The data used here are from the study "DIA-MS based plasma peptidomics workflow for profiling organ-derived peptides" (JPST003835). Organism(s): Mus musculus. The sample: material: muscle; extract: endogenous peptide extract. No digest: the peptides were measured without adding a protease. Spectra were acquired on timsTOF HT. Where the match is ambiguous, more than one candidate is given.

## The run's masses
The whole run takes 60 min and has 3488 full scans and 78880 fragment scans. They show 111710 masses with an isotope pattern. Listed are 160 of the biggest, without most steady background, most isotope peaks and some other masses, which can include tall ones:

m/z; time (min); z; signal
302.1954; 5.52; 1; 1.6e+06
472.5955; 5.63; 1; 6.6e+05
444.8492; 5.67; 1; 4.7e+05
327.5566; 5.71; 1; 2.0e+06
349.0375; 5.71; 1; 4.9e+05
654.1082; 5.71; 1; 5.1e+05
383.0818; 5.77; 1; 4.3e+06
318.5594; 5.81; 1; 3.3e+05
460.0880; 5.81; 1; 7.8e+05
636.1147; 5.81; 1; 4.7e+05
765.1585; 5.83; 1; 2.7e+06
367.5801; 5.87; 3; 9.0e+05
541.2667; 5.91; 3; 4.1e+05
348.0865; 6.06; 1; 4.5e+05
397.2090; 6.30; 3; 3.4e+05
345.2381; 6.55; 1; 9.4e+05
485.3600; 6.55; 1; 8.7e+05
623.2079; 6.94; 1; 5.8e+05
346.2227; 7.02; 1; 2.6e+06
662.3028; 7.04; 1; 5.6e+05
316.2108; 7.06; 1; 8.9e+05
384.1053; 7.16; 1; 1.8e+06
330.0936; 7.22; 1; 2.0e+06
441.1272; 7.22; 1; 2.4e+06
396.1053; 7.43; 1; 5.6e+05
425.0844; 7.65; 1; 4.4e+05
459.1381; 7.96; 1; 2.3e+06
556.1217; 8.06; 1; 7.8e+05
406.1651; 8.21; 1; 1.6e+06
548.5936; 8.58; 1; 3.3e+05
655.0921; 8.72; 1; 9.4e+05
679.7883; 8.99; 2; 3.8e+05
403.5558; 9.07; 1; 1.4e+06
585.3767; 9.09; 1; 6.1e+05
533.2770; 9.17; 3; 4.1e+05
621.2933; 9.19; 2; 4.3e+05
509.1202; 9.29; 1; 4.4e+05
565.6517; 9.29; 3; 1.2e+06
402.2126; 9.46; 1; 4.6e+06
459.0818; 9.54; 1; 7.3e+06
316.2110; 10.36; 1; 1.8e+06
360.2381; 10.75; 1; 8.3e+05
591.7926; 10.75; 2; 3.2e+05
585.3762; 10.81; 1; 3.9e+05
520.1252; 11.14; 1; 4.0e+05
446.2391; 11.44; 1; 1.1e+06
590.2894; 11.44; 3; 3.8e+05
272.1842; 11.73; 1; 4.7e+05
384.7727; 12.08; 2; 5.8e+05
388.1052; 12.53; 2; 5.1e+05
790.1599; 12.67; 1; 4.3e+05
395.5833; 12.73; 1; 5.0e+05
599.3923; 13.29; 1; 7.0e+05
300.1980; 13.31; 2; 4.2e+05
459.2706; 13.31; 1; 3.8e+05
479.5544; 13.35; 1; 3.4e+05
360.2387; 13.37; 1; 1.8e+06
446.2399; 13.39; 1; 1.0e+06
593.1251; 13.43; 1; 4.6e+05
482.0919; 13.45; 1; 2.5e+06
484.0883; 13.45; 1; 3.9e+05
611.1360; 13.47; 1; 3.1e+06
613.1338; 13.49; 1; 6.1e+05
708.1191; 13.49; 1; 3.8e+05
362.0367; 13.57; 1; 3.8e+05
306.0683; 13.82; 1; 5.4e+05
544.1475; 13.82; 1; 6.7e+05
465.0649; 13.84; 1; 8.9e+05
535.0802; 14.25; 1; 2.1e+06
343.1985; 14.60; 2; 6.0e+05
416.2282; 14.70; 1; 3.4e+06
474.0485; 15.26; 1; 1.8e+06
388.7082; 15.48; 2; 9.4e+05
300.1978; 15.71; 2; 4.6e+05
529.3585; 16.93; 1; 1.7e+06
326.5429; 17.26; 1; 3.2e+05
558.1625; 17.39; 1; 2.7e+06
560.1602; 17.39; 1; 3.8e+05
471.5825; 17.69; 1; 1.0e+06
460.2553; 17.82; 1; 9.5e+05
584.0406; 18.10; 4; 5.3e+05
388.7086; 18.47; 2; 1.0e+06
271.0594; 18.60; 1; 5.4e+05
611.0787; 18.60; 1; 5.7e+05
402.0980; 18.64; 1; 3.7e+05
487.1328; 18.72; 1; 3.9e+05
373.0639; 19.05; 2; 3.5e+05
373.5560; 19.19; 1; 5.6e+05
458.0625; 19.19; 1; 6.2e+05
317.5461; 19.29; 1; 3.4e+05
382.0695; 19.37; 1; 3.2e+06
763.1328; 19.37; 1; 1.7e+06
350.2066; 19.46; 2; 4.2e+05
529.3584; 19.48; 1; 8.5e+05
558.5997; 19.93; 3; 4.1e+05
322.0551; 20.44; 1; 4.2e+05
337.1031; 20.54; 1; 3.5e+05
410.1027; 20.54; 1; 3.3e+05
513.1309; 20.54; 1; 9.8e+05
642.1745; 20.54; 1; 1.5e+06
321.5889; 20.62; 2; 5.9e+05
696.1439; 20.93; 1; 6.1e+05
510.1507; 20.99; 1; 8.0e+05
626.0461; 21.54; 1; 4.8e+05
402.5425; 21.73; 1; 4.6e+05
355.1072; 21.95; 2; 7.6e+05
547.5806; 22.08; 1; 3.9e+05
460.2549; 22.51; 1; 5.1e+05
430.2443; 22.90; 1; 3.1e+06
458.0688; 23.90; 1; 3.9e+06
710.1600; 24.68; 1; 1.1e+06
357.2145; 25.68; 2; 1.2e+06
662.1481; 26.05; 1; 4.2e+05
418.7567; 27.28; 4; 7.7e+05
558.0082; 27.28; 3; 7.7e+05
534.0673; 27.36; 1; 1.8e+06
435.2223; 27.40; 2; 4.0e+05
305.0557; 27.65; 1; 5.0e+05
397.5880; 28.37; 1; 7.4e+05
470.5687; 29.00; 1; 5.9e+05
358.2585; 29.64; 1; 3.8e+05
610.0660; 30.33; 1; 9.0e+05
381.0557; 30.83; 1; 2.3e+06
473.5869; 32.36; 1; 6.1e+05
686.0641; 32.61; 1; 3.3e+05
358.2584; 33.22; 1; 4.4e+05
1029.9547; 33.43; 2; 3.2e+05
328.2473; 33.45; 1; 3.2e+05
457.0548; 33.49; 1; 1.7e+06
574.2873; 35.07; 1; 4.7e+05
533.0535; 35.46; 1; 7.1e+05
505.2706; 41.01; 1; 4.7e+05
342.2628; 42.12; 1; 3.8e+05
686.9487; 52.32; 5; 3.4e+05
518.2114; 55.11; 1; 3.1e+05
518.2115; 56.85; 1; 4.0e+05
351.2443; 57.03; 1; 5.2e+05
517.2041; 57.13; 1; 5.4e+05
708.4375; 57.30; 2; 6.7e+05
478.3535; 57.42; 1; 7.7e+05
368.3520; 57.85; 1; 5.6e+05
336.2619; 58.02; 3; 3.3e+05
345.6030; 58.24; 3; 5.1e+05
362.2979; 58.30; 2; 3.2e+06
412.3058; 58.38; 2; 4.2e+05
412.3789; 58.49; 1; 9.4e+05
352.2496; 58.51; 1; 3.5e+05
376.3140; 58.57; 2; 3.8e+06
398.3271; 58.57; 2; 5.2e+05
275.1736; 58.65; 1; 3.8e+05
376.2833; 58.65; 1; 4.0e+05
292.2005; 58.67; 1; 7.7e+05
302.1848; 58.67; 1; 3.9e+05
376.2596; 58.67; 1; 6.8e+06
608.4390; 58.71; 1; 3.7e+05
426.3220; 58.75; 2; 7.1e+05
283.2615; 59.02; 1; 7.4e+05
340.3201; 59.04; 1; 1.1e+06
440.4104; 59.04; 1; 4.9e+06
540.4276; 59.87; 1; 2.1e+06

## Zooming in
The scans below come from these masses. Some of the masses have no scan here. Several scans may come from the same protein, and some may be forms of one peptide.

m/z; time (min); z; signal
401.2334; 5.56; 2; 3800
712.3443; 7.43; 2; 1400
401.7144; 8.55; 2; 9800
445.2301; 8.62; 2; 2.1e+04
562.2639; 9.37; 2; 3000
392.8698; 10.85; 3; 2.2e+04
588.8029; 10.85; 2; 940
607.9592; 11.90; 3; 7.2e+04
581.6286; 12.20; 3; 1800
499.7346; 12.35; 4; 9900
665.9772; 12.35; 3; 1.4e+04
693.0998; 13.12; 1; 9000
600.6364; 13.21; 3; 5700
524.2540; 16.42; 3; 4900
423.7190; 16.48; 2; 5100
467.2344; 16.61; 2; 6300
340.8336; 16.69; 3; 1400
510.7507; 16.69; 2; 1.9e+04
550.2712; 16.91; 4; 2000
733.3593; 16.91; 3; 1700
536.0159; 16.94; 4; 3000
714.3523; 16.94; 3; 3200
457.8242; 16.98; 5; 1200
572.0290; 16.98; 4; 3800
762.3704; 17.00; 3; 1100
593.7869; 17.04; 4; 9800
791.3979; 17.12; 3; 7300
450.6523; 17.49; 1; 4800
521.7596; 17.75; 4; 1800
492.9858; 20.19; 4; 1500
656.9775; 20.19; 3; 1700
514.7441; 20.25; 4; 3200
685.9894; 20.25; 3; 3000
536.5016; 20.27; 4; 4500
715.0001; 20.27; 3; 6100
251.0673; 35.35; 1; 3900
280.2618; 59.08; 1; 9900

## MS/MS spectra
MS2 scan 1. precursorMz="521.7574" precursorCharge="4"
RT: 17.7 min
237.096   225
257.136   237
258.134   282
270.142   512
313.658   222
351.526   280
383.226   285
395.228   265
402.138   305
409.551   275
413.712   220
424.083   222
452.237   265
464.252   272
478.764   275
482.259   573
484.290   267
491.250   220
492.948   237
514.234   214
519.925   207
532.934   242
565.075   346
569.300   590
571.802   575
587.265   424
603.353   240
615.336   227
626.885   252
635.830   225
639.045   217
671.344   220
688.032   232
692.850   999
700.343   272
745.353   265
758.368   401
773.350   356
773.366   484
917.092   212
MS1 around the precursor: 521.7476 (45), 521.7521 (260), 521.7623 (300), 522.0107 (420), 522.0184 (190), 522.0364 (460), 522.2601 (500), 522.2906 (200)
Candidates, best first: {"HFGLKMRGSQAGGGMSSFKT": "fairly high, 90%"}
Fragment annotation: 395.23 = y3, 482.26 = y4, 569.30 = y5, 700.34 = y6, 464.25 = b8(2+), 571.80 = b10(2+), 635.83 = b12(2+), 692.85 = b14(2+), 758.37 = b15(2+), 257.14 = a2

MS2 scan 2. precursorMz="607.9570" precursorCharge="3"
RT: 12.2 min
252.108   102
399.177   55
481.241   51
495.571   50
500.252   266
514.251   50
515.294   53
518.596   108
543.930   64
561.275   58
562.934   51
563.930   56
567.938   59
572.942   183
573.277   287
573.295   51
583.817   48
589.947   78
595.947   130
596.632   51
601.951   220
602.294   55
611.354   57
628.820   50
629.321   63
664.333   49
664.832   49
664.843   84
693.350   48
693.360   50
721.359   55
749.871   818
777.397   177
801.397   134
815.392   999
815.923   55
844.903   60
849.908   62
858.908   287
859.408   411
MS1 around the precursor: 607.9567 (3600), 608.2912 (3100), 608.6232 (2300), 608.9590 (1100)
Candidates, best first: {"GGHFGLKMRGSQAGGGMSS": "fairly high, 90%"}
Fragment annotation: 252.11 = b3, 399.18 = b4, 628.82 = b12(2+), 664.33 = b13(2+), 721.36 = b15(2+), 749.87 = b16(2+), 815.39 = b17(2+), 858.91 = b18(2+), 849.91 = b18-18(2+), 601.95 = p-18(3+), 629.32 = b12(2+) 13C, 664.83 = b13(2+) 13C, 859.41 = b18(2+) 13C

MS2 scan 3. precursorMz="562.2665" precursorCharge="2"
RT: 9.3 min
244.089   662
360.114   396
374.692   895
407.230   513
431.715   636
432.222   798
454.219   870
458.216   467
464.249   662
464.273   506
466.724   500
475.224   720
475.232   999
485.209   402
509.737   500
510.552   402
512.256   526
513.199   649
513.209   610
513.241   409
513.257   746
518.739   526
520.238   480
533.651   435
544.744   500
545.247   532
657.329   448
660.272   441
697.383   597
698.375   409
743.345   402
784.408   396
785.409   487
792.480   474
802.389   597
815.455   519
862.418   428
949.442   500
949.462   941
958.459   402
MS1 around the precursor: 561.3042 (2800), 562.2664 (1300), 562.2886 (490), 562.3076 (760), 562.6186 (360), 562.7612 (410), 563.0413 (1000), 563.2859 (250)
Candidates, best first: {"SSSGGHFGLKM(ox)": "high, 99%"}
Fragment annotation: 407.23 = y3, 464.25 = y4, 374.69 = y6(2+), 862.42 = y8, 431.72 = y8(2+), 949.46 = y9, 475.23 = y9(2+), 518.74 = y10(2+), 513.21 = b6, 660.27 = b7, 958.46 = b10, 466.72 = y9-17(2+), 509.74 = y10-18(2+), 244.09 = b3-18, 485.21 = a6

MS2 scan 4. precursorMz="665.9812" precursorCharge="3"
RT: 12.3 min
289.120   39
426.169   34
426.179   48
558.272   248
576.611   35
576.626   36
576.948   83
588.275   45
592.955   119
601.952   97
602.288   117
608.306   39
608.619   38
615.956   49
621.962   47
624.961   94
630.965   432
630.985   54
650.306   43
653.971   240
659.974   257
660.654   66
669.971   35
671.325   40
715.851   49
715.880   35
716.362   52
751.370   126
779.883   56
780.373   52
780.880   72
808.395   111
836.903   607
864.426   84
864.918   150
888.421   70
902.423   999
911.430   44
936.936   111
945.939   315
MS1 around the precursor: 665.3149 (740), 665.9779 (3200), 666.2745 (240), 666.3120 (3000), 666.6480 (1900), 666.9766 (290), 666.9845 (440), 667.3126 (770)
Relative to scan 2, this peptide measures about 174.07 Da heavier. Moved by the same mass, divided by the ion's charge: scan 2's b12(2+) to 715.85 (b14(2+) here), b13(2+) to 751.37 (b15(2+) here), b15(2+) to 808.40 (b17(2+) here), b16(2+) to 836.90 (b18(2+) here), b17(2+) to 902.42 (b19(2+) here).
Candidates, best first: {"SSGGHFGLKMRGSQAGGGMSS": "high, 99%"}
Fragment annotation: 911.43 = y19(2+), 426.17 = b5, 608.31 = b12(2+), 715.85 = b14(2+), 751.37 = b15(2+), 779.88 = b16(2+), 808.40 = b17(2+), 836.90 = b18(2+), 902.42 = b19(2+), 945.94 = b20(2+), 936.94 = b20-18(2+), 659.97 = p-18(3+)

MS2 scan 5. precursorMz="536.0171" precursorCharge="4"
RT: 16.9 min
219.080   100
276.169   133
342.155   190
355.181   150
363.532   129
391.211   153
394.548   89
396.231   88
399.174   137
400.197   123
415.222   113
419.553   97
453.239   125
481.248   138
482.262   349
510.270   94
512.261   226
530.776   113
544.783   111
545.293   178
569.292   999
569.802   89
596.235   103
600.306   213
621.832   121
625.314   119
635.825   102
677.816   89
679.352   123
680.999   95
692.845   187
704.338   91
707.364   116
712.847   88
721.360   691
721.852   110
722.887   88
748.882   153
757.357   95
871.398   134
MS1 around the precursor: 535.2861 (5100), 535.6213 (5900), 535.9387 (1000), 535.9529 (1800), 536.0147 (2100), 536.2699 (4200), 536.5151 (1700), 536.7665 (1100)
Relative to scan 1, the neutral mass is about 57.04 Da heavier. The peaks in common include scan 1's y4 and y5. Shifted by that mass, divided by the ion's charge: scan 1's b10(2+) to 600.31 (b11(2+) here), b14(2+) to 721.36 (b15(2+) here).
Candidates, best first: {"GHFGLKMRGSQAGGGMSSFKT": "fairly high, 90%"}
Fragment annotation: 482.26 = y4, 569.29 = y5, 757.36 = y7, 871.40 = y9, 342.16 = b3, 399.17 = b4, 512.26 = b5, 600.31 = b11(2+), 635.83 = b12(2+), 692.85 = b14(2+), 721.36 = b15(2+), 481.25 = b15(3+), 712.85 = b15-17(2+), 219.08 = int. MS, 276.17 = int. FK

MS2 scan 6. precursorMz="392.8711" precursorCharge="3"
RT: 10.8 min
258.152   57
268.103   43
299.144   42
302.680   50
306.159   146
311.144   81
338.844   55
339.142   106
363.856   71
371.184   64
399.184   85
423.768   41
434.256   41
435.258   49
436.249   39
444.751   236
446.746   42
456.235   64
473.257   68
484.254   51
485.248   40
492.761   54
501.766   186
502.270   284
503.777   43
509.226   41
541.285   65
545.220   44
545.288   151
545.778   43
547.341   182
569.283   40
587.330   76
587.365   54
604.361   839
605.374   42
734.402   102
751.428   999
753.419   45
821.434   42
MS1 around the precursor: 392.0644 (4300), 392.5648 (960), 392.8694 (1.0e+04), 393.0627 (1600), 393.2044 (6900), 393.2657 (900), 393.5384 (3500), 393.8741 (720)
Candidates, best first: {"SSGGHFGLKMR": "high, 99%"}
Fragment annotation: 306.16 = y2, 434.26 = y3, 547.34 = y4, 604.36 = y5, 302.68 = y5(2+), 751.43 = y6, 444.75 = y7(2+), 473.26 = y8(2+), 501.77 = y9(2+), 545.29 = y10(2+), 587.33 = y5-17, 734.40 = y6-17, 339.14 = int. SGGH

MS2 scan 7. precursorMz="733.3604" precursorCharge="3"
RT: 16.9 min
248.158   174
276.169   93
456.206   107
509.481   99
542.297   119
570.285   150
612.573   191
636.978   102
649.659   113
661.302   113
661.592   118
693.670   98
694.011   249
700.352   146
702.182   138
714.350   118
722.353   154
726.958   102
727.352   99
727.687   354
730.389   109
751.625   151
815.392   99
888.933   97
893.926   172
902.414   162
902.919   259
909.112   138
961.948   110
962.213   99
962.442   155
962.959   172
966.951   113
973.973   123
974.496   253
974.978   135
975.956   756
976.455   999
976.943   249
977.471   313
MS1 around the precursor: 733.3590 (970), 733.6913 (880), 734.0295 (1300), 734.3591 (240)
Candidates, best first: {"GGHFGLKMRGSQAGGGMSSFKT": "low, 60%"}
Fragment annotation: 248.16 = y2, 973.97 = y19(2+), 649.66 = y19(3+), 714.35 = y21(3+), 456.21 = b5, 815.39 = b17(2+), 902.41 = b19(2+), 975.96 = b20(2+), 893.93 = b19-17(2+), 966.95 = b20-18(2+), 727.35 = p-18(3+), 727.69 = p-17(3+), 902.92 = b19(2+) 13C, 976.46 = b20(2+) 13C

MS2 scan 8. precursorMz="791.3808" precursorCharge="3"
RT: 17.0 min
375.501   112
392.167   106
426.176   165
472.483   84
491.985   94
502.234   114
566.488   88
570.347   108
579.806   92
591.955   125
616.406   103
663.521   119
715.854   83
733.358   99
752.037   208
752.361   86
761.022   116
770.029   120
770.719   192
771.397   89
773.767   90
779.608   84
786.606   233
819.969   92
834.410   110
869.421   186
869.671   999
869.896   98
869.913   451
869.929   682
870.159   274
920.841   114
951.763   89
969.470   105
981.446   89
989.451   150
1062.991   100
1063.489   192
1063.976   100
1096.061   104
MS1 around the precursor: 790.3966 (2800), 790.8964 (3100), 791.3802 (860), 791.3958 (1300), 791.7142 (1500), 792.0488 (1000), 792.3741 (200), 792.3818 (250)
Candidates, best first: {"SSGGHFGLKMRGSQAGGGMSSFKT": "low, 60%"}
Fragment annotation: 733.36 = y22(3+), 426.18 = b5, 579.81 = b11(2+), 715.85 = b14(2+), 989.45 = b21(2+), 1062.99 = b22(2+), 1063.49 = b22(2+) 13C

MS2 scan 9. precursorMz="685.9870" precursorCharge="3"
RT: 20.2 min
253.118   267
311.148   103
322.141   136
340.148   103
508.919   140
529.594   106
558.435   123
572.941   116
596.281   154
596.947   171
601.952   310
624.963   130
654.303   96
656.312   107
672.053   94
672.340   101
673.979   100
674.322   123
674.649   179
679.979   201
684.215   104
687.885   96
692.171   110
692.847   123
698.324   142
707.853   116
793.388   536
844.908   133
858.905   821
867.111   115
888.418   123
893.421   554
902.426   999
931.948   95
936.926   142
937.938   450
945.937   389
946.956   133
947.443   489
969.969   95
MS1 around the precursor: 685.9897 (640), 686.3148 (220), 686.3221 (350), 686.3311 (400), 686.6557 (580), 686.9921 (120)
Candidates, best first: {"SGGHFGLKMRGSQAGGGMSSF": "fairly high, 90%"}
Fragment annotation: 253.12 = y2, 340.15 = y3, 656.31 = b7, 672.34 = b13(2+), 707.85 = b14(2+), 793.39 = b17(2+), 858.91 = b18(2+), 902.43 = b19(2+), 945.94 = b20(2+), 322.14 = y3-18, 947.44 = y19-18(2+), 893.42 = b19-18(2+), 936.93 = b20-18(2+), 679.98 = p-18(3+)

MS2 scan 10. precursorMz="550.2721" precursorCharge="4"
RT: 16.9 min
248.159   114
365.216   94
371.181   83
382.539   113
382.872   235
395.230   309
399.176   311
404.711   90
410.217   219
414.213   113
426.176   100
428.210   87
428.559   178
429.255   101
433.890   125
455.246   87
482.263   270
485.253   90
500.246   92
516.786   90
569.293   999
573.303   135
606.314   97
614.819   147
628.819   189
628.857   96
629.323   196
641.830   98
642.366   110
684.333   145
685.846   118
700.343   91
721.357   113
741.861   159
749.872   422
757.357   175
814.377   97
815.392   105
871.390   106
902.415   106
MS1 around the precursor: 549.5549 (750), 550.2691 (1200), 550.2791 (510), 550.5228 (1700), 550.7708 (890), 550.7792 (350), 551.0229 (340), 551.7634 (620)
Compared with scan 5, the neutral mass is about 57.02 Da heavier. Recurring here: scan 5's y4, y7 and y9. Moved by the same mass, divided by the ion's charge: scan 5's b3 to 399.18 (b4 here), b5 to 569.29 (b6 here), b11(2+) to 628.82 (b12(2+) here), b14(2+) to 721.36 (b15(2+) here), b15(2+) to 749.87 (b16(2+) here).
Candidates, best first: {"GGHFGLKMRGSQAGGGMSSFKT": "high, 99%"}
Fragment annotation: 248.16 = y2, 395.23 = y3, 482.26 = y4, 700.34 = y6, 757.36 = y7, 814.38 = y8, 871.39 = y9, 399.18 = b4, 569.29 = b6, 628.82 = b12(2+), 721.36 = b15(2+), 749.87 = b16(2+), 500.25 = b16(3+), 815.39 = b17(2+), 902.42 = b19(2+), 684.33 = b14-17(2+), 371.18 = a4, 629.32 = b12(2+) 13C

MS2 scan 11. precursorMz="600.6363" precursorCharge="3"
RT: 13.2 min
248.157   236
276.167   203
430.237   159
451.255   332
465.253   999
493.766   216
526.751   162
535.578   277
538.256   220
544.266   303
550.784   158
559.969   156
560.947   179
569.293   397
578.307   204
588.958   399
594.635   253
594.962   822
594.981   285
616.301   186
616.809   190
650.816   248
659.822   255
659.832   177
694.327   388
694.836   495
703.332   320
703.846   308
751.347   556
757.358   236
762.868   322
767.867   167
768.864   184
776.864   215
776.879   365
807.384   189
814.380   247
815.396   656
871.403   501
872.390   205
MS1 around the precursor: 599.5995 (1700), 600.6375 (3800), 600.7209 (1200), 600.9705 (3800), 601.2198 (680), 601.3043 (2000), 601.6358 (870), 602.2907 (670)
Compared with scan 1, the neutral mass is about 284.11 Da lighter. Recurring here: that scan's y5. Shifted by that mass, divided by the ion's charge: that scan's b12(2+) to 493.77 (b10(2+) here), b14(2+) to 550.78 (b12(2+) here), b15(2+) to 616.30 (b13(2+) here).
Candidates, best first: {"GLKMRGSQAGGGMSSFKT": "high, 99%"}
Fragment annotation: 248.16 = y2, 569.29 = y5, 757.36 = y7, 814.38 = y8, 871.40 = y9, 751.35 = y15(2+), 815.40 = y16(2+), 465.25 = b9(2+), 493.77 = b10(2+), 550.78 = b12(2+), 616.30 = b13(2+), 659.82 = b14(2+), 703.33 = b15(2+), 776.88 = b16(2+), 526.75 = y11-18(2+), 650.82 = b14-18(2+), 694.33 = b15-18(2+), 694.84 = b15-17(2+), 767.87 = b16-18(2+), 594.64 = p-18(3+), 594.96 = p-17(3+)

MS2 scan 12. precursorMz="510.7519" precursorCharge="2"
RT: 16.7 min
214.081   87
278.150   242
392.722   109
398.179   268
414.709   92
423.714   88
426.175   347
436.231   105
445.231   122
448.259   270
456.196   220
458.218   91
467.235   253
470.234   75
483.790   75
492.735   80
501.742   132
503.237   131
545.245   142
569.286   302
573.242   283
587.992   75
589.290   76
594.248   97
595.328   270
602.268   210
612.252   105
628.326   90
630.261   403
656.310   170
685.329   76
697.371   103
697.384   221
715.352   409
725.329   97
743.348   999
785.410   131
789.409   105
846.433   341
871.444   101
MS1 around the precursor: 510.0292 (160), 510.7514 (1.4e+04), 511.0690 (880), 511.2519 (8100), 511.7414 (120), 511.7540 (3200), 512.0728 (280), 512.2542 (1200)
Compared with scan 6, the neutral mass is about 156.10 Da lighter. Shifted by that mass, divided by the ion's charge: that scan's y3 to 278.15 (y2 here), y5 to 448.26 (y4 here), y6 to 595.33 (y5 here), y9(2+) to 423.71 (y8(2+) here), y10(2+) to 467.24 (y9(2+) here).
Candidates, best first: {"SSGGHFGLKM": "high, 99%"}
Fragment annotation: 278.15 = y2, 448.26 = y4, 595.33 = y5, 789.41 = y7, 846.43 = y8, 423.71 = y8(2+), 467.24 = y9(2+), 426.18 = b5, 573.24 = b6, 630.26 = b7, 743.35 = b8, 871.44 = b9, 436.23 = b9(2+), 715.35 = y6-17, 214.08 = b3-18, 612.25 = b7-18, 725.33 = b8-18, 398.18 = a5, 545.25 = a6, 602.27 = a7, 501.74 = p-18(2+)

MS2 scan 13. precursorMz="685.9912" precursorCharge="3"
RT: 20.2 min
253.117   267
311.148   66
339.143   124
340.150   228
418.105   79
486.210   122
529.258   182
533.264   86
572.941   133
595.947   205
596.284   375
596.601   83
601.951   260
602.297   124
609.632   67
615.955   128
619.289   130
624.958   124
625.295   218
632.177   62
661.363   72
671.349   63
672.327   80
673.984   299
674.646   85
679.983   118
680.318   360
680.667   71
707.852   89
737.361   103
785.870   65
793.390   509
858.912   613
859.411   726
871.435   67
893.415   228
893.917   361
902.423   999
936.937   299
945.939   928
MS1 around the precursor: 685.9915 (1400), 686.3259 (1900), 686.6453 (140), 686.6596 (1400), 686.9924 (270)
Same precursor as scan 9 and at about the same time. The peaks in common include scan 9's b13(2+), b14(2+), b17(2+), b18(2+), b19(2+), b20(2+), y2 and y3.
Candidates, best first: {"SGGHFGLKMRGSQAGGGMSSF": "fairly high, 90%"}
Fragment annotation: 253.12 = y2, 340.15 = y3, 785.87 = y16(2+), 859.41 = y17(2+), 339.14 = b4, 486.21 = b5, 672.33 = b13(2+), 707.85 = b14(2+), 793.39 = b17(2+), 858.91 = b18(2+), 902.42 = b19(2+), 945.94 = b20(2+), 893.42 = b19-18(2+), 893.92 = b19-17(2+), 936.94 = b20-18(2+), 311.15 = a4, 679.98 = p-18(3+), 680.32 = p-17(3+)

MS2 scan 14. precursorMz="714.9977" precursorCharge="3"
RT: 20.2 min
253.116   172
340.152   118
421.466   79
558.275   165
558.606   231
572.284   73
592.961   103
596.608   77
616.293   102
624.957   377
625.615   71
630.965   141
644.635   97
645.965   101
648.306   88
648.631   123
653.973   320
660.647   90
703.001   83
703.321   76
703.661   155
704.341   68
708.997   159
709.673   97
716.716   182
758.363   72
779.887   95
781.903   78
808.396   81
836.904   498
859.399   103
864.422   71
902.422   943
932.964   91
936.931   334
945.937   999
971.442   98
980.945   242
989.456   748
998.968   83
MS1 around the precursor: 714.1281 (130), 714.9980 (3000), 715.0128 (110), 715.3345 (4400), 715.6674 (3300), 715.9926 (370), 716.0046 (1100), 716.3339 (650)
Compared with scan 13, this peptide measures about 87.02 Da heavier. Recurring here: scan 13's y2, y3 and y17(2+). Moved by the same mass, divided by the ion's charge: that scan's b17(2+) to 836.90 (b18(2+) here), b18(2+) to 902.42 (b19(2+) here), b19(2+) to 945.94 (b20(2+) here), b20(2+) to 989.46 (b21(2+) here).
Candidates, best first: {"SSGGHFGLKMRGSQAGGGMSSF": "fairly high, 90%"}
Fragment annotation: 253.12 = y2, 340.15 = y3, 859.40 = y17(2+), 779.89 = b16(2+), 808.40 = b17(2+), 836.90 = b18(2+), 902.42 = b19(2+), 945.94 = b20(2+), 989.46 = b21(2+), 936.93 = b20-18(2+), 980.95 = b21-17(2+), 709.00 = p-18(3+)

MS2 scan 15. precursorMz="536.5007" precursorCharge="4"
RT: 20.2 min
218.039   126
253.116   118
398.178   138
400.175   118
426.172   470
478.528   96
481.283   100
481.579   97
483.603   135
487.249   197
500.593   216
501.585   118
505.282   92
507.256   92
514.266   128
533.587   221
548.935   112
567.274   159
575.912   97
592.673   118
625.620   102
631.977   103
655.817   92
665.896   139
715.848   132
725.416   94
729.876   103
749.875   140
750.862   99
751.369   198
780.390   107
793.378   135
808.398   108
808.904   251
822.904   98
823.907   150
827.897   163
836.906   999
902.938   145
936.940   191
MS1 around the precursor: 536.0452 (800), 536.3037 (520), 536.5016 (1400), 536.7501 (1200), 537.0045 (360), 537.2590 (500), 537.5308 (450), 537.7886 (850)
The same neutral mass as scan 14, in a different charge state and at about the same time. The peaks in common include scan 14's b17(2+), b18(2+) and y2.
Candidates, best first: {"SSGGHFGLKMRGSQAGGGMSSF": "fairly high, 90%"}
Fragment annotation: 253.12 = y2, 426.17 = b5, 715.85 = b14(2+), 751.37 = b15(2+), 808.40 = b17(2+), 836.91 = b18(2+), 827.90 = b18-18(2+), 936.94 = b20-18(2+), 398.18 = a5

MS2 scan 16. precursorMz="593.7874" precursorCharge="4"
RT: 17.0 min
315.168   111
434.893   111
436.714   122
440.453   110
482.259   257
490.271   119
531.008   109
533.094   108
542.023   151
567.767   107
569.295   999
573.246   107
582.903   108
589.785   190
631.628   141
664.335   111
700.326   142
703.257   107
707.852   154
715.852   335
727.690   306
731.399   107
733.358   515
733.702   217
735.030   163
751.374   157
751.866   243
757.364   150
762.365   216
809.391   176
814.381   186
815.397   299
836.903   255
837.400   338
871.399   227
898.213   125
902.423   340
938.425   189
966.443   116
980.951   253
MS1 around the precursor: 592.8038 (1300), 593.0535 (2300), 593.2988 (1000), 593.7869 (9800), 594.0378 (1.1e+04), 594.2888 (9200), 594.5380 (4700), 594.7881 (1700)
Relative to scan 10, this peptide measures about 174.06 Da heavier. Recurring here: scan 10's y4, y6, y7, y8 and y9. Shifted by that mass, divided by the ion's charge: that scan's b4 to 573.25 (b6 here), b12(2+) to 715.85 (b14(2+) here), b16(2+) to 836.90 (b18(2+) here), b17(2+) to 902.42 (b19(2+) here), y3 to 569.30 (y5 here).
Candidates, best first: {"SSGGHFGLKMRGSQAGGGMSSFKT": "fairly high, 90%"}
Fragment annotation: 482.26 = y4, 569.30 = y5, 700.33 = y6, 757.36 = y7, 814.38 = y8, 871.40 = y9, 815.40 = y16(2+), 733.36 = y22(3+), 762.37 = y23(3+), 573.25 = b6, 715.85 = b14(2+), 751.37 = b15(2+), 836.90 = b18(2+), 902.42 = b19(2+), 980.95 = b21-17(2+), 837.40 = b18(2+) 13C

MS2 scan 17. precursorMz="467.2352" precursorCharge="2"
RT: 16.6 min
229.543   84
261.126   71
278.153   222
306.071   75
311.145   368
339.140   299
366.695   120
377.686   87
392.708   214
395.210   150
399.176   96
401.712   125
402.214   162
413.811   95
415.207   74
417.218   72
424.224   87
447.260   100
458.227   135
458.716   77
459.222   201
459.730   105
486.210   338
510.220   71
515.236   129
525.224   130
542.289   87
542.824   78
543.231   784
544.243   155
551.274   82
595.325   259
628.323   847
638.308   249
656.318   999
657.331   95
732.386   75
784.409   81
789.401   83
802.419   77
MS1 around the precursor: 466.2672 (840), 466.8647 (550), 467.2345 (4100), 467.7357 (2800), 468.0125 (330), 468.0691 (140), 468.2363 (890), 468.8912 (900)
Compared with scan 12, the neutral mass is about 87.03 Da lighter. Recurring here: that scan's y2, y5 and y7. Shifted by that mass: that scan's b5 to 339.14 (b4 here), b6 to 486.21 (b5 here), b7 to 543.23 (b6 here), b8 to 656.32 (b7 here), b9 to 784.41 (b8 here).
Candidates, best first: {"SGGHFGLKM": "high, 99%"}
Fragment annotation: 278.15 = y2, 595.33 = y5, 732.39 = y6, 366.70 = y6(2+), 789.40 = y7, 395.21 = y7(2+), 339.14 = b4, 486.21 = b5, 543.23 = b6, 656.32 = b7, 784.41 = b8, 392.71 = b8(2+), 261.13 = y2-17, 415.21 = y8-17(2+), 525.22 = b6-18, 638.31 = b7-18, 311.15 = a4, 515.24 = a6, 628.32 = a7, 458.23 = p-18(2+), 458.72 = p-17(2+), 399.18 = int. GGHF

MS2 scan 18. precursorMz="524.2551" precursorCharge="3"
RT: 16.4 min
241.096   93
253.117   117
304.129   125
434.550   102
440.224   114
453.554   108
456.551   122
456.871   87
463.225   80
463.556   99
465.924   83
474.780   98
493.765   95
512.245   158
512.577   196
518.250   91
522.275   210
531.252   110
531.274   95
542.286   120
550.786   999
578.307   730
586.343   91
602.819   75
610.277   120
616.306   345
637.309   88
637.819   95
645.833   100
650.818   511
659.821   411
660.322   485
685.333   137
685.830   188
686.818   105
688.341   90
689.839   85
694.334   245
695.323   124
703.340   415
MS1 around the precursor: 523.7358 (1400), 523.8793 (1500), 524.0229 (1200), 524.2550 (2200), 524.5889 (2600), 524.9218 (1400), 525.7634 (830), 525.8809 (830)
Relative to scan 11, the neutral mass is about 229.14 Da lighter. Recurring here: scan 11's b10(2+), b12(2+), b13(2+), b14(2+) and b15(2+).
Candidates, best first: {"GLKMRGSQAGGGMSSF": "fairly high, 90%"}
Fragment annotation: 253.12 = y2, 586.34 = b5, 493.77 = b10(2+), 522.28 = b11(2+), 550.79 = b12(2+), 616.31 = b13(2+), 659.82 = b14(2+), 703.34 = b15(2+), 650.82 = b14-18(2+), 694.33 = b15-18(2+), 518.25 = p-18(3+), 660.32 = b14(2+) 13C

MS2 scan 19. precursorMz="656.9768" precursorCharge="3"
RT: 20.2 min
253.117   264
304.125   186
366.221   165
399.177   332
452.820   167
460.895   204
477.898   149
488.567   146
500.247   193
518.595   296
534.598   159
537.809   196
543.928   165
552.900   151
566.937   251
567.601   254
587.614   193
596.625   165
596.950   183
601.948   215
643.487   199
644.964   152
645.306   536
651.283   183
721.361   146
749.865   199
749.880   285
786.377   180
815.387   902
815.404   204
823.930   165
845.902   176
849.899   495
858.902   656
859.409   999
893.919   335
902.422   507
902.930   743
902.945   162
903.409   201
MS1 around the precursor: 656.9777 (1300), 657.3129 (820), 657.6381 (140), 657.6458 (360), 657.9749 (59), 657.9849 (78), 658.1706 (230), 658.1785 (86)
Relative to scan 9, the neutral mass is about 87.03 Da lighter. Recurring here: that scan's y2. Shifted by that mass, divided by the ion's charge: scan 9's b17(2+) to 749.87 (b16(2+) here), b18(2+) to 815.39 (b17(2+) here), b19(2+) to 858.90 (b18(2+) here), b20(2+) to 902.42 (b19(2+) here).
Candidates, best first: {"GGHFGLKMRGSQAGGGMSSF": "fairly high, 90%"}
Fragment annotation: 253.12 = y2, 859.41 = y17(2+), 399.18 = b4, 721.36 = b15(2+), 749.87 = b16(2+), 815.39 = b17(2+), 858.90 = b18(2+), 902.42 = b19(2+), 849.90 = b18-18(2+), 902.93 = b19(2+) 13C

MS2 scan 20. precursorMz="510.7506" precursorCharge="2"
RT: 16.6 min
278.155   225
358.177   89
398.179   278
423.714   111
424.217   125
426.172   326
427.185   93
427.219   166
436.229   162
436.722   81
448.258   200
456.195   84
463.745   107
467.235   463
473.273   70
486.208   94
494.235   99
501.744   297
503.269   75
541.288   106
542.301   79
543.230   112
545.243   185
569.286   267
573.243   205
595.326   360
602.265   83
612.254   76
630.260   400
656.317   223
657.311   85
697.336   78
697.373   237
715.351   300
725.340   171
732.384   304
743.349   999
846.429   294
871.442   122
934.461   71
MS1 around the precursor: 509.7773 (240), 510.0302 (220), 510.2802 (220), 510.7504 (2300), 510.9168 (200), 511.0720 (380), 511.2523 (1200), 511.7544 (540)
Same precursor as scan 12 and at about the same time. Shared peaks include scan 12's b9, b9(2+), y2, y4, y5, y8, y8(2+) and y9(2+).
Candidates, best first: {"SSGGHFGLKM": "high, 99%"}
Fragment annotation: 278.16 = y2, 448.26 = y4, 595.33 = y5, 732.38 = y6, 846.43 = y8, 423.71 = y8(2+), 467.24 = y9(2+), 426.17 = b5, 573.24 = b6, 630.26 = b7, 743.35 = b8, 871.44 = b9, 436.23 = b9(2+), 715.35 = y6-17, 358.18 = y6-17(2+), 612.25 = b7-18, 725.34 = b8-18, 427.22 = b9-18(2+), 398.18 = a5, 545.24 = a6, 602.27 = a7, 501.74 = p-18(2+)

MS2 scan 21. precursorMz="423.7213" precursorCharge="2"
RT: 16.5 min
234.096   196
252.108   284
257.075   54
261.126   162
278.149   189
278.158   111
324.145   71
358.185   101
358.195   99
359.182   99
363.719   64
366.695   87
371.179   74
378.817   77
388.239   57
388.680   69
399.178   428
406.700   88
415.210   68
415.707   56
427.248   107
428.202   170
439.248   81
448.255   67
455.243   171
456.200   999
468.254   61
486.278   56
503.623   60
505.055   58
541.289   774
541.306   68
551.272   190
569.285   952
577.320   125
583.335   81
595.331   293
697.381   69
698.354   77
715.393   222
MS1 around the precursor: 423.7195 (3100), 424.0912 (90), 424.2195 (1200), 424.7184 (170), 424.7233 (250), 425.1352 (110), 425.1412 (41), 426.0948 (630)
Against scan 17, this peptide measures about 87.03 Da lighter. The peaks in common include scan 17's y2, y5 and y6(2+). Moved by the same mass: scan 17's b4 to 252.11 (b3 here), b5 to 399.18 (b4 here), b6 to 456.20 (b5 here), b7 to 569.29 (b6 here), b8 to 697.38 (b7 here).
Candidates, best first: {"GGHFGLKM": "high, 99%"}
Fragment annotation: 278.15 = y2, 448.26 = y4, 595.33 = y5, 366.70 = y6(2+), 252.11 = b3, 399.18 = b4, 456.20 = b5, 569.29 = b6, 697.38 = b7, 261.13 = y2-17, 358.19 = y6-17(2+), 234.10 = b3-18, 551.27 = b6-18, 428.20 = a5, 541.29 = a6, 415.21 = p-17(2+), 455.24 = int. HFGL

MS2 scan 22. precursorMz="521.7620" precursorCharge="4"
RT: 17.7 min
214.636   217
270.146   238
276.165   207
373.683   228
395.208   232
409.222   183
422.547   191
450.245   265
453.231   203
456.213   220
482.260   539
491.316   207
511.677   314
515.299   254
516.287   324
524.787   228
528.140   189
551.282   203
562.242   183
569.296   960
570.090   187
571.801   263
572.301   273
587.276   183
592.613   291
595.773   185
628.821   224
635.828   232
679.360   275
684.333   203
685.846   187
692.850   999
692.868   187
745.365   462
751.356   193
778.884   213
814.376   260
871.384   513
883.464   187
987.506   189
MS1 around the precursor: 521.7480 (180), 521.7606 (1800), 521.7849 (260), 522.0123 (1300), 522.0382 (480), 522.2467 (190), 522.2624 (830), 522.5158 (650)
Same precursor as scan 1 and at about the same time. The peaks in common include scan 1's b10(2+), b12(2+), b14(2+), y4 and y5.
Candidates, best first: {"HFGLKMRGSQAGGGMSSFKT": "fairly high, 90%"}
Fragment annotation: 482.26 = y4, 569.30 = y5, 814.38 = y8, 871.38 = y9, 751.36 = y15(2+), 571.80 = b10(2+), 635.83 = b12(2+), 692.85 = b14(2+), 551.28 = y5-18, 684.33 = b14-17(2+), 572.30 = b10(2+) 13C

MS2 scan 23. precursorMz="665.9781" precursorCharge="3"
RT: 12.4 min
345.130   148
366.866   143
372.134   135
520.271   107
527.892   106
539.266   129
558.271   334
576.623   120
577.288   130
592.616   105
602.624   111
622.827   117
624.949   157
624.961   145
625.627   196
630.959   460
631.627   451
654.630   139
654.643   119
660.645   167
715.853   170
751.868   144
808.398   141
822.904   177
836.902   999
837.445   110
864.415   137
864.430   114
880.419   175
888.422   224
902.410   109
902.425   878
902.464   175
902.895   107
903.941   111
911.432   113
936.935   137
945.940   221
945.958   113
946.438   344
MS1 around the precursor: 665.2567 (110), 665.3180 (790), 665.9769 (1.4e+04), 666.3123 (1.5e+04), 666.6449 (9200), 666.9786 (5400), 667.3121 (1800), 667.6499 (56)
Same precursor as scan 4 and at about the same time. Shared peaks include that scan's b14(2+), b17(2+), b18(2+), b19(2+), b20(2+) and y19(2+).
Candidates, best first: {"SSGGHFGLKMRGSQAGGGMSS": "fairly high, 90%"}
Fragment annotation: 911.43 = y19(2+), 715.85 = b14(2+), 808.40 = b17(2+), 836.90 = b18(2+), 902.43 = b19(2+), 945.94 = b20(2+), 946.44 = y20-17(2+), 936.94 = b20-18(2+)

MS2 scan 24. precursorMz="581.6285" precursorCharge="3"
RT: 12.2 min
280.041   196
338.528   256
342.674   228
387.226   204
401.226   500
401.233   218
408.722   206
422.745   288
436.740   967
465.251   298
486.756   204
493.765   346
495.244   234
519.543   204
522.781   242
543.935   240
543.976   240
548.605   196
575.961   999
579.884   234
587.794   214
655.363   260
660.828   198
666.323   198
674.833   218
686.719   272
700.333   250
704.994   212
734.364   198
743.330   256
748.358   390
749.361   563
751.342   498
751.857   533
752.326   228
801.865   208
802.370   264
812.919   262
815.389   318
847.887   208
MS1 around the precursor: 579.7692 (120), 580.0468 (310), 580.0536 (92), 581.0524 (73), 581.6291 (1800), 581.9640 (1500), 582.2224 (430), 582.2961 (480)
Against scan 11, this peptide measures about 57.02 Da lighter. The peaks in common include that scan's y15(2+) and y16(2+). Shifted by that mass, divided by the ion's charge: that scan's b9(2+) to 436.74 (b8(2+) here), b10(2+) to 465.25 (b9(2+) here), b13(2+) to 587.79 (b12(2+) here), b15(2+) to 674.83 (b14(2+) here), b16(2+) to 748.36 (b15(2+) here).
Candidates, best first: {"LKMRGSQAGGGMSSFKT": "high, 99%"}
Fragment annotation: 700.33 = y6, 751.34 = y15(2+), 815.39 = y16(2+), 543.94 = y16(3+), 401.23 = b7(2+), 436.74 = b8(2+), 465.25 = b9(2+), 493.77 = b10(2+), 587.79 = b12(2+), 674.83 = b14(2+), 748.36 = b15(2+), 655.36 = b6-18, 666.32 = b14-17(2+), 575.96 = p-17(3+)

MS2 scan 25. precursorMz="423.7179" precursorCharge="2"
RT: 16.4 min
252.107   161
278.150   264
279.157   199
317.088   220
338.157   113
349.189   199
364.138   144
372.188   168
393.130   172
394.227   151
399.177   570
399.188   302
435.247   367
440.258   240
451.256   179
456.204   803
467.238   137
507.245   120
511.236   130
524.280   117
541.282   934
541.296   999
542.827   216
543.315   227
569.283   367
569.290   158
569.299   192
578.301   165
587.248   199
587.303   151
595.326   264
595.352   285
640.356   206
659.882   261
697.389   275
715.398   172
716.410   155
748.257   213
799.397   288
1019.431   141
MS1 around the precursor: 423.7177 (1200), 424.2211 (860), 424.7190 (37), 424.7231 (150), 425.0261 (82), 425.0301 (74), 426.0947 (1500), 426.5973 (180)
The same precursor as scan 21 and at about the same time. Recurring here: scan 21's b3, b4, b5, b6, b7, y2 and y5.
Candidates, best first: {"GGHFGLKM": "high, 98%"}
Fragment annotation: 278.15 = y2, 595.33 = y5, 252.11 = b3, 399.18 = b4, 456.20 = b5, 569.28 = b6, 697.39 = b7, 349.19 = b7(2+), 578.30 = y5-17

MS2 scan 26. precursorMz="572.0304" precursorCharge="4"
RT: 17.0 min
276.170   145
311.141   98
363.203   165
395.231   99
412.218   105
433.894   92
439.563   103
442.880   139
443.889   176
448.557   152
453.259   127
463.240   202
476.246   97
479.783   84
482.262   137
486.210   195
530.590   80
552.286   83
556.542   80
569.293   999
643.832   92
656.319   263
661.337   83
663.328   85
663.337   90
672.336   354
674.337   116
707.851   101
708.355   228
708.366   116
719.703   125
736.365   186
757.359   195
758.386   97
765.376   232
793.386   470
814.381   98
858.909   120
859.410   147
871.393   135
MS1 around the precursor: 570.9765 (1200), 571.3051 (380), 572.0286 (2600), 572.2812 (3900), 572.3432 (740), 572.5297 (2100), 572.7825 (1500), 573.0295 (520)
Relative to scan 16, the neutral mass is about 87.03 Da lighter. Shared peaks include that scan's y4, y5, y7, y8 and y9. Shifted by that mass, divided by the ion's charge: scan 16's b6 to 486.21 (b5 here), b14(2+) to 672.34 (b13(2+) here), b15(2+) to 707.85 (b14(2+) here), b18(2+) to 793.39 (b17(2+) here), b19(2+) to 858.91 (b18(2+) here).
Candidates, best first: {"SGGHFGLKMRGSQAGGGMSSFKT": "fairly high, 90%"}
Fragment annotation: 395.23 = y3, 482.26 = y4, 569.29 = y5, 757.36 = y7, 814.38 = y8, 871.39 = y9, 486.21 = b5, 656.32 = b7, 672.34 = b13(2+), 448.56 = b13(3+), 707.85 = b14(2+), 736.37 = b15(2+), 793.39 = b17(2+), 858.91 = b18(2+), 663.33 = b13-18(2+), 276.17 = int. FK, 363.20 = int. SFK, 859.41 = b18(2+) 13C

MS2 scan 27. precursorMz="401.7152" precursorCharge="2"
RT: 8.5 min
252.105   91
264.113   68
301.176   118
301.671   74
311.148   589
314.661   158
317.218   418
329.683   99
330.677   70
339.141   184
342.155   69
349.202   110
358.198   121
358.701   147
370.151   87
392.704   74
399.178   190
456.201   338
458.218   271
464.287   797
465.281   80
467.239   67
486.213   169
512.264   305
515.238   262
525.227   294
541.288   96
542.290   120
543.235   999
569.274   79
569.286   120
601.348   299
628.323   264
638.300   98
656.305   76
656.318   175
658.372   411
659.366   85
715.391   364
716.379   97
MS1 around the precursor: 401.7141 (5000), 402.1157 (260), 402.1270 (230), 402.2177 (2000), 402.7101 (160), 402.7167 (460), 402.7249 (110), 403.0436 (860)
Relative to scan 17, the neutral mass is about 131.04 Da lighter. Recurring here: that scan's b4, b5, b6 and b7. Shifted by that mass, divided by the ion's charge: that scan's y5 to 464.29 (y4 here), y6 to 601.35 (y5 here), y6(2+) to 301.18 (y5(2+) here), y7 to 658.37 (y6 here), y7(2+) to 329.68 (y6(2+) here).
Candidates, best first: {"SGGHFGLK": "high, 99%"}
Fragment annotation: 317.22 = y3, 464.29 = y4, 601.35 = y5, 301.18 = y5(2+), 658.37 = y6, 329.68 = y6(2+), 715.39 = y7, 358.20 = y7(2+), 339.14 = b4, 486.21 = b5, 543.24 = b6, 656.32 = b7, 525.23 = b6-18, 638.30 = b7-18, 311.15 = a4, 458.22 = a5, 515.24 = a6, 628.32 = a7, 392.70 = p-18(2+), 342.16 = int. GHF, 399.18 = int. GGHF

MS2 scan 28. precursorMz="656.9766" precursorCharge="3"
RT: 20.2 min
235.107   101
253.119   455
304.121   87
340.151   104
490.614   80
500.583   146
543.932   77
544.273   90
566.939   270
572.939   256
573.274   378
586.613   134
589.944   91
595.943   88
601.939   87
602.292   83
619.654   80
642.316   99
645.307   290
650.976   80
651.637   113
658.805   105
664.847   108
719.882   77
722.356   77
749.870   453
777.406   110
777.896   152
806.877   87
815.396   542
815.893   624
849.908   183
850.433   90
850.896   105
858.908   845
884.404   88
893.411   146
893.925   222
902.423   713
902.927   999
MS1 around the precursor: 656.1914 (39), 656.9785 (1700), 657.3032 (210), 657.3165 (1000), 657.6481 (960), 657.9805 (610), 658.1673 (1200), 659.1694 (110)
Same precursor as scan 19 and at about the same time. Recurring here: that scan's b16(2+), b17(2+), b18(2+), b19(2+) and y2.
Candidates, best first: {"GGHFGLKMRGSQAGGGMSSF": "low, 60%"}
Fragment annotation: 253.12 = y2, 340.15 = y3, 573.27 = y17(3+), 749.87 = b16(2+), 815.40 = b17(2+), 858.91 = b18(2+), 902.42 = b19(2+), 235.11 = y2-18, 850.90 = y17-17(2+), 806.88 = b17-17(2+), 849.91 = b18-18(2+), 893.41 = b19-18(2+), 650.98 = p-18(3+), 815.89 = b17(2+) 13C, 902.93 = b19(2+) 13C

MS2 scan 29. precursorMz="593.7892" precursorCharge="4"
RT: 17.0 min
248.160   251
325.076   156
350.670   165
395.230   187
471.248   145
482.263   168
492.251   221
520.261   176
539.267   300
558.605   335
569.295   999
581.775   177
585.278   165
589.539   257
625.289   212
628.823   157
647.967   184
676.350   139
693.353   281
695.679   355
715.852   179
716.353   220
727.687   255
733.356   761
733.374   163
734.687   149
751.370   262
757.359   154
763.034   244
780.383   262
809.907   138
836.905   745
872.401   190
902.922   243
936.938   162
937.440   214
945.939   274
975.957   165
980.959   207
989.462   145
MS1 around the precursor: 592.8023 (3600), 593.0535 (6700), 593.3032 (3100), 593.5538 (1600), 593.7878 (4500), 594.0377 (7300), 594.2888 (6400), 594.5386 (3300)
Same precursor as scan 16 and at about the same time. The peaks in common include scan 16's b14(2+), b15(2+), b18(2+), y4, y5, y7 and y22(3+).
Candidates, best first: {"SSGGHFGLKMRGSQAGGGMSSFKT": "fairly high, 90%"}
Fragment annotation: 248.16 = y2, 395.23 = y3, 482.26 = y4, 569.30 = y5, 350.67 = y6(2+), 757.36 = y7, 733.36 = y22(3+), 715.85 = b14(2+), 751.37 = b15(2+), 520.26 = b16(3+), 539.27 = b17(3+), 836.91 = b18(2+), 945.94 = b20(2+), 989.46 = b21(2+), 936.94 = b20-18(2+), 937.44 = b20-17(2+), 980.96 = b21-17(2+), 589.54 = p-17(4+), 716.35 = b14(2+) 13C

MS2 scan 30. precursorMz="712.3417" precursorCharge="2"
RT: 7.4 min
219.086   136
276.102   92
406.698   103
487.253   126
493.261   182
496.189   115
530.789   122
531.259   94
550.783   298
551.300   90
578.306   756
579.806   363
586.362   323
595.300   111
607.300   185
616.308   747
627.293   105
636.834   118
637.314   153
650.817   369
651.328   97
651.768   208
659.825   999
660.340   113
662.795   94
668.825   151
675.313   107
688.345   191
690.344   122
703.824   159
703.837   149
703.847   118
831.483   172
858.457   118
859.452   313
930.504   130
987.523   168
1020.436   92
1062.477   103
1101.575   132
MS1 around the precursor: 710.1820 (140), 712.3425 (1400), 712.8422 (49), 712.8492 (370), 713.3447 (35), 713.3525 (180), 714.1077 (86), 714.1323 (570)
Against scan 18, the neutral mass is about 147.07 Da lighter. The peaks in common include that scan's b12(2+), b13(2+) and b14(2+).
Candidates, best first: {"GLKMRGSQAGGGMSS": "fairly high, 90%"}
Fragment annotation: 627.29 = y13(2+), 858.46 = b8, 550.78 = b12(2+), 616.31 = b13(2+), 659.83 = b14(2+), 607.30 = b13-18(2+), 650.82 = b14-18(2+), 276.10 = int. GMS

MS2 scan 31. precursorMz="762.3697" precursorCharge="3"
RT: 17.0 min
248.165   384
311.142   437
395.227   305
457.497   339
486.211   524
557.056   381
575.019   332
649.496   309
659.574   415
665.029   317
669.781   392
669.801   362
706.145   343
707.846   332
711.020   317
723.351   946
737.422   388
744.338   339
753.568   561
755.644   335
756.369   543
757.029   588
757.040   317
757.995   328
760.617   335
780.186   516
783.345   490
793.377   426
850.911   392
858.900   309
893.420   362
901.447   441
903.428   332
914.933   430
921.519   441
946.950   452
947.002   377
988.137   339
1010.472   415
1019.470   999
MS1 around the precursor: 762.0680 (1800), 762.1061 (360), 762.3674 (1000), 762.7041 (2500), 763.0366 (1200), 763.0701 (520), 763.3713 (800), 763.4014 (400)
The same neutral mass as scan 26, in a different charge state and at about the same time. Recurring here: scan 26's b5, b14(2+), b17(2+), b18(2+) and y3.
Candidates, best first: {"SGGHFGLKMRGSQAGGGMSSFKT": "fairly high, 90%"}
Fragment annotation: 248.17 = y2, 395.23 = y3, 486.21 = b5, 707.85 = b14(2+), 793.38 = b17(2+), 858.90 = b18(2+), 1019.47 = b21(2+), 893.42 = b19-18(2+), 1010.47 = b21-18(2+), 756.37 = p-18(3+)

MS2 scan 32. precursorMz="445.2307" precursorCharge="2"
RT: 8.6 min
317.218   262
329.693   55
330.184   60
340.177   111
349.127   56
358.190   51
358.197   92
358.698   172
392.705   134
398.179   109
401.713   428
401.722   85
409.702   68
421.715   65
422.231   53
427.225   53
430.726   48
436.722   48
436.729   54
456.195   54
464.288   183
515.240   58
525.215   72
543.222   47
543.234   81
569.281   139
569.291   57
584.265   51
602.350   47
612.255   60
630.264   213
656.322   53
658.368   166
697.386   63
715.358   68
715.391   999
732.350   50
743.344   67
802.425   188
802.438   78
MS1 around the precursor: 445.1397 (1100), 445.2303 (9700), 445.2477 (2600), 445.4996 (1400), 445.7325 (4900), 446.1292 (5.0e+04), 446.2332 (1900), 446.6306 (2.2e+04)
Compared with scan 27, this peptide measures about 87.03 Da heavier. Recurring here: scan 27's y3, y4, y6, y7 and y7(2+). Shifted by that mass: scan 27's b6 to 630.26 (b7 here), b7 to 743.34 (b8 here).
Candidates, best first: {"SSGGHFGLK": "high, 99%"}
Fragment annotation: 317.22 = y3, 464.29 = y4, 658.37 = y6, 329.69 = y6(2+), 715.39 = y7, 358.20 = y7(2+), 802.43 = y8, 401.71 = y8(2+), 630.26 = b7, 743.34 = b8, 392.71 = y8-18(2+), 612.26 = b7-18, 715.36 = a8, 436.72 = p-17(2+)

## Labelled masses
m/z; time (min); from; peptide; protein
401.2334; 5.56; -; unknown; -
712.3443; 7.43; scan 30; GLKMRGSQAGGGMSS; Svs5
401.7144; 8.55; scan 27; SGGHFGLK; Svs5
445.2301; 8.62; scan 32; SSGGHFGLK; Svs5
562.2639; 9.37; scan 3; SSSGGHFGLKM(ox); Svs5
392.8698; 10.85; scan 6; SSGGHFGLKMR; Svs5
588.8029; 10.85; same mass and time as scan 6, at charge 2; SSGGHFGLKMR; Svs5
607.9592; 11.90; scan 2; GGHFGLKMRGSQAGGGMSS; Svs5
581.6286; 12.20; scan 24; LKMRGSQAGGGMSSFKT; Svs5
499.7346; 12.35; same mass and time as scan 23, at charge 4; SSGGHFGLKMRGSQAGGGMSS; Svs5
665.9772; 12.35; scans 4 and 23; SSGGHFGLKMRGSQAGGGMSS; Svs5
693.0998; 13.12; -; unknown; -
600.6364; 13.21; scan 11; GLKMRGSQAGGGMSSFKT; Svs5
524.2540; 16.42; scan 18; GLKMRGSQAGGGMSSF; Svs5
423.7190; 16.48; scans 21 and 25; GGHFGLKM; Svs5
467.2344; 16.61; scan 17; SGGHFGLKM; Svs5
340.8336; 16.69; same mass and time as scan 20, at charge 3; SSGGHFGLKM; Svs5
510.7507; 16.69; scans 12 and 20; SSGGHFGLKM; Svs5
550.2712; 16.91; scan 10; GGHFGLKMRGSQAGGGMSSFKT; Svs5
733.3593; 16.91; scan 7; GGHFGLKMRGSQAGGGMSSFKT (uncertain); Svs5, if the peptide is right
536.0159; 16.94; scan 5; GHFGLKMRGSQAGGGMSSFKT; Svs5
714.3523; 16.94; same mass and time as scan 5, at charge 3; GHFGLKMRGSQAGGGMSSFKT; Svs5
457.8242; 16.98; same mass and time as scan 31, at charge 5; SGGHFGLKMRGSQAGGGMSSFKT; Svs5
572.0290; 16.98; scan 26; SGGHFGLKMRGSQAGGGMSSFKT; Svs5
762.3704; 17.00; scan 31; SGGHFGLKMRGSQAGGGMSSFKT; Svs5
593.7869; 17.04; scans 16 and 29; SSGGHFGLKMRGSQAGGGMSSFKT; Svs5
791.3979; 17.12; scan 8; SSGGHFGLKMRGSQAGGGMSSFKT (uncertain); Svs5, if the peptide is right
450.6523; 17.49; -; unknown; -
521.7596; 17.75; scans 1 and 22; HFGLKMRGSQAGGGMSSFKT; Svs5
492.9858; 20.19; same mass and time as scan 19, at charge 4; GGHFGLKMRGSQAGGGMSSF; Svs5
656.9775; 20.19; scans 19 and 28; GGHFGLKMRGSQAGGGMSSF; Svs5
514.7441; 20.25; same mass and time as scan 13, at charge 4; SGGHFGLKMRGSQAGGGMSSF; Svs5
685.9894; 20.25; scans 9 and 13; SGGHFGLKMRGSQAGGGMSSF; Svs5
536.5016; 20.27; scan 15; SSGGHFGLKMRGSQAGGGMSSF; Svs5
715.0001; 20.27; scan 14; SSGGHFGLKMRGSQAGGGMSSF; Svs5
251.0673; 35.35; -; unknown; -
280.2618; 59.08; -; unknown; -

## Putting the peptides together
- Scans 1, 2, 3, 4, 5, 6, 9, 10, 11, 12, 13, 14, 15, 16, 17, 18, 19, 20, 21, 22, 23, 24, 25, 26, 27, 29, 30, 31 and 32: 21 peptides of Seminal vesicle secretory protein 5 (Svs5, P30933). These scans cover residues 90-114 of its 122 residues. Scans 7, 8 and 28 may belong here too.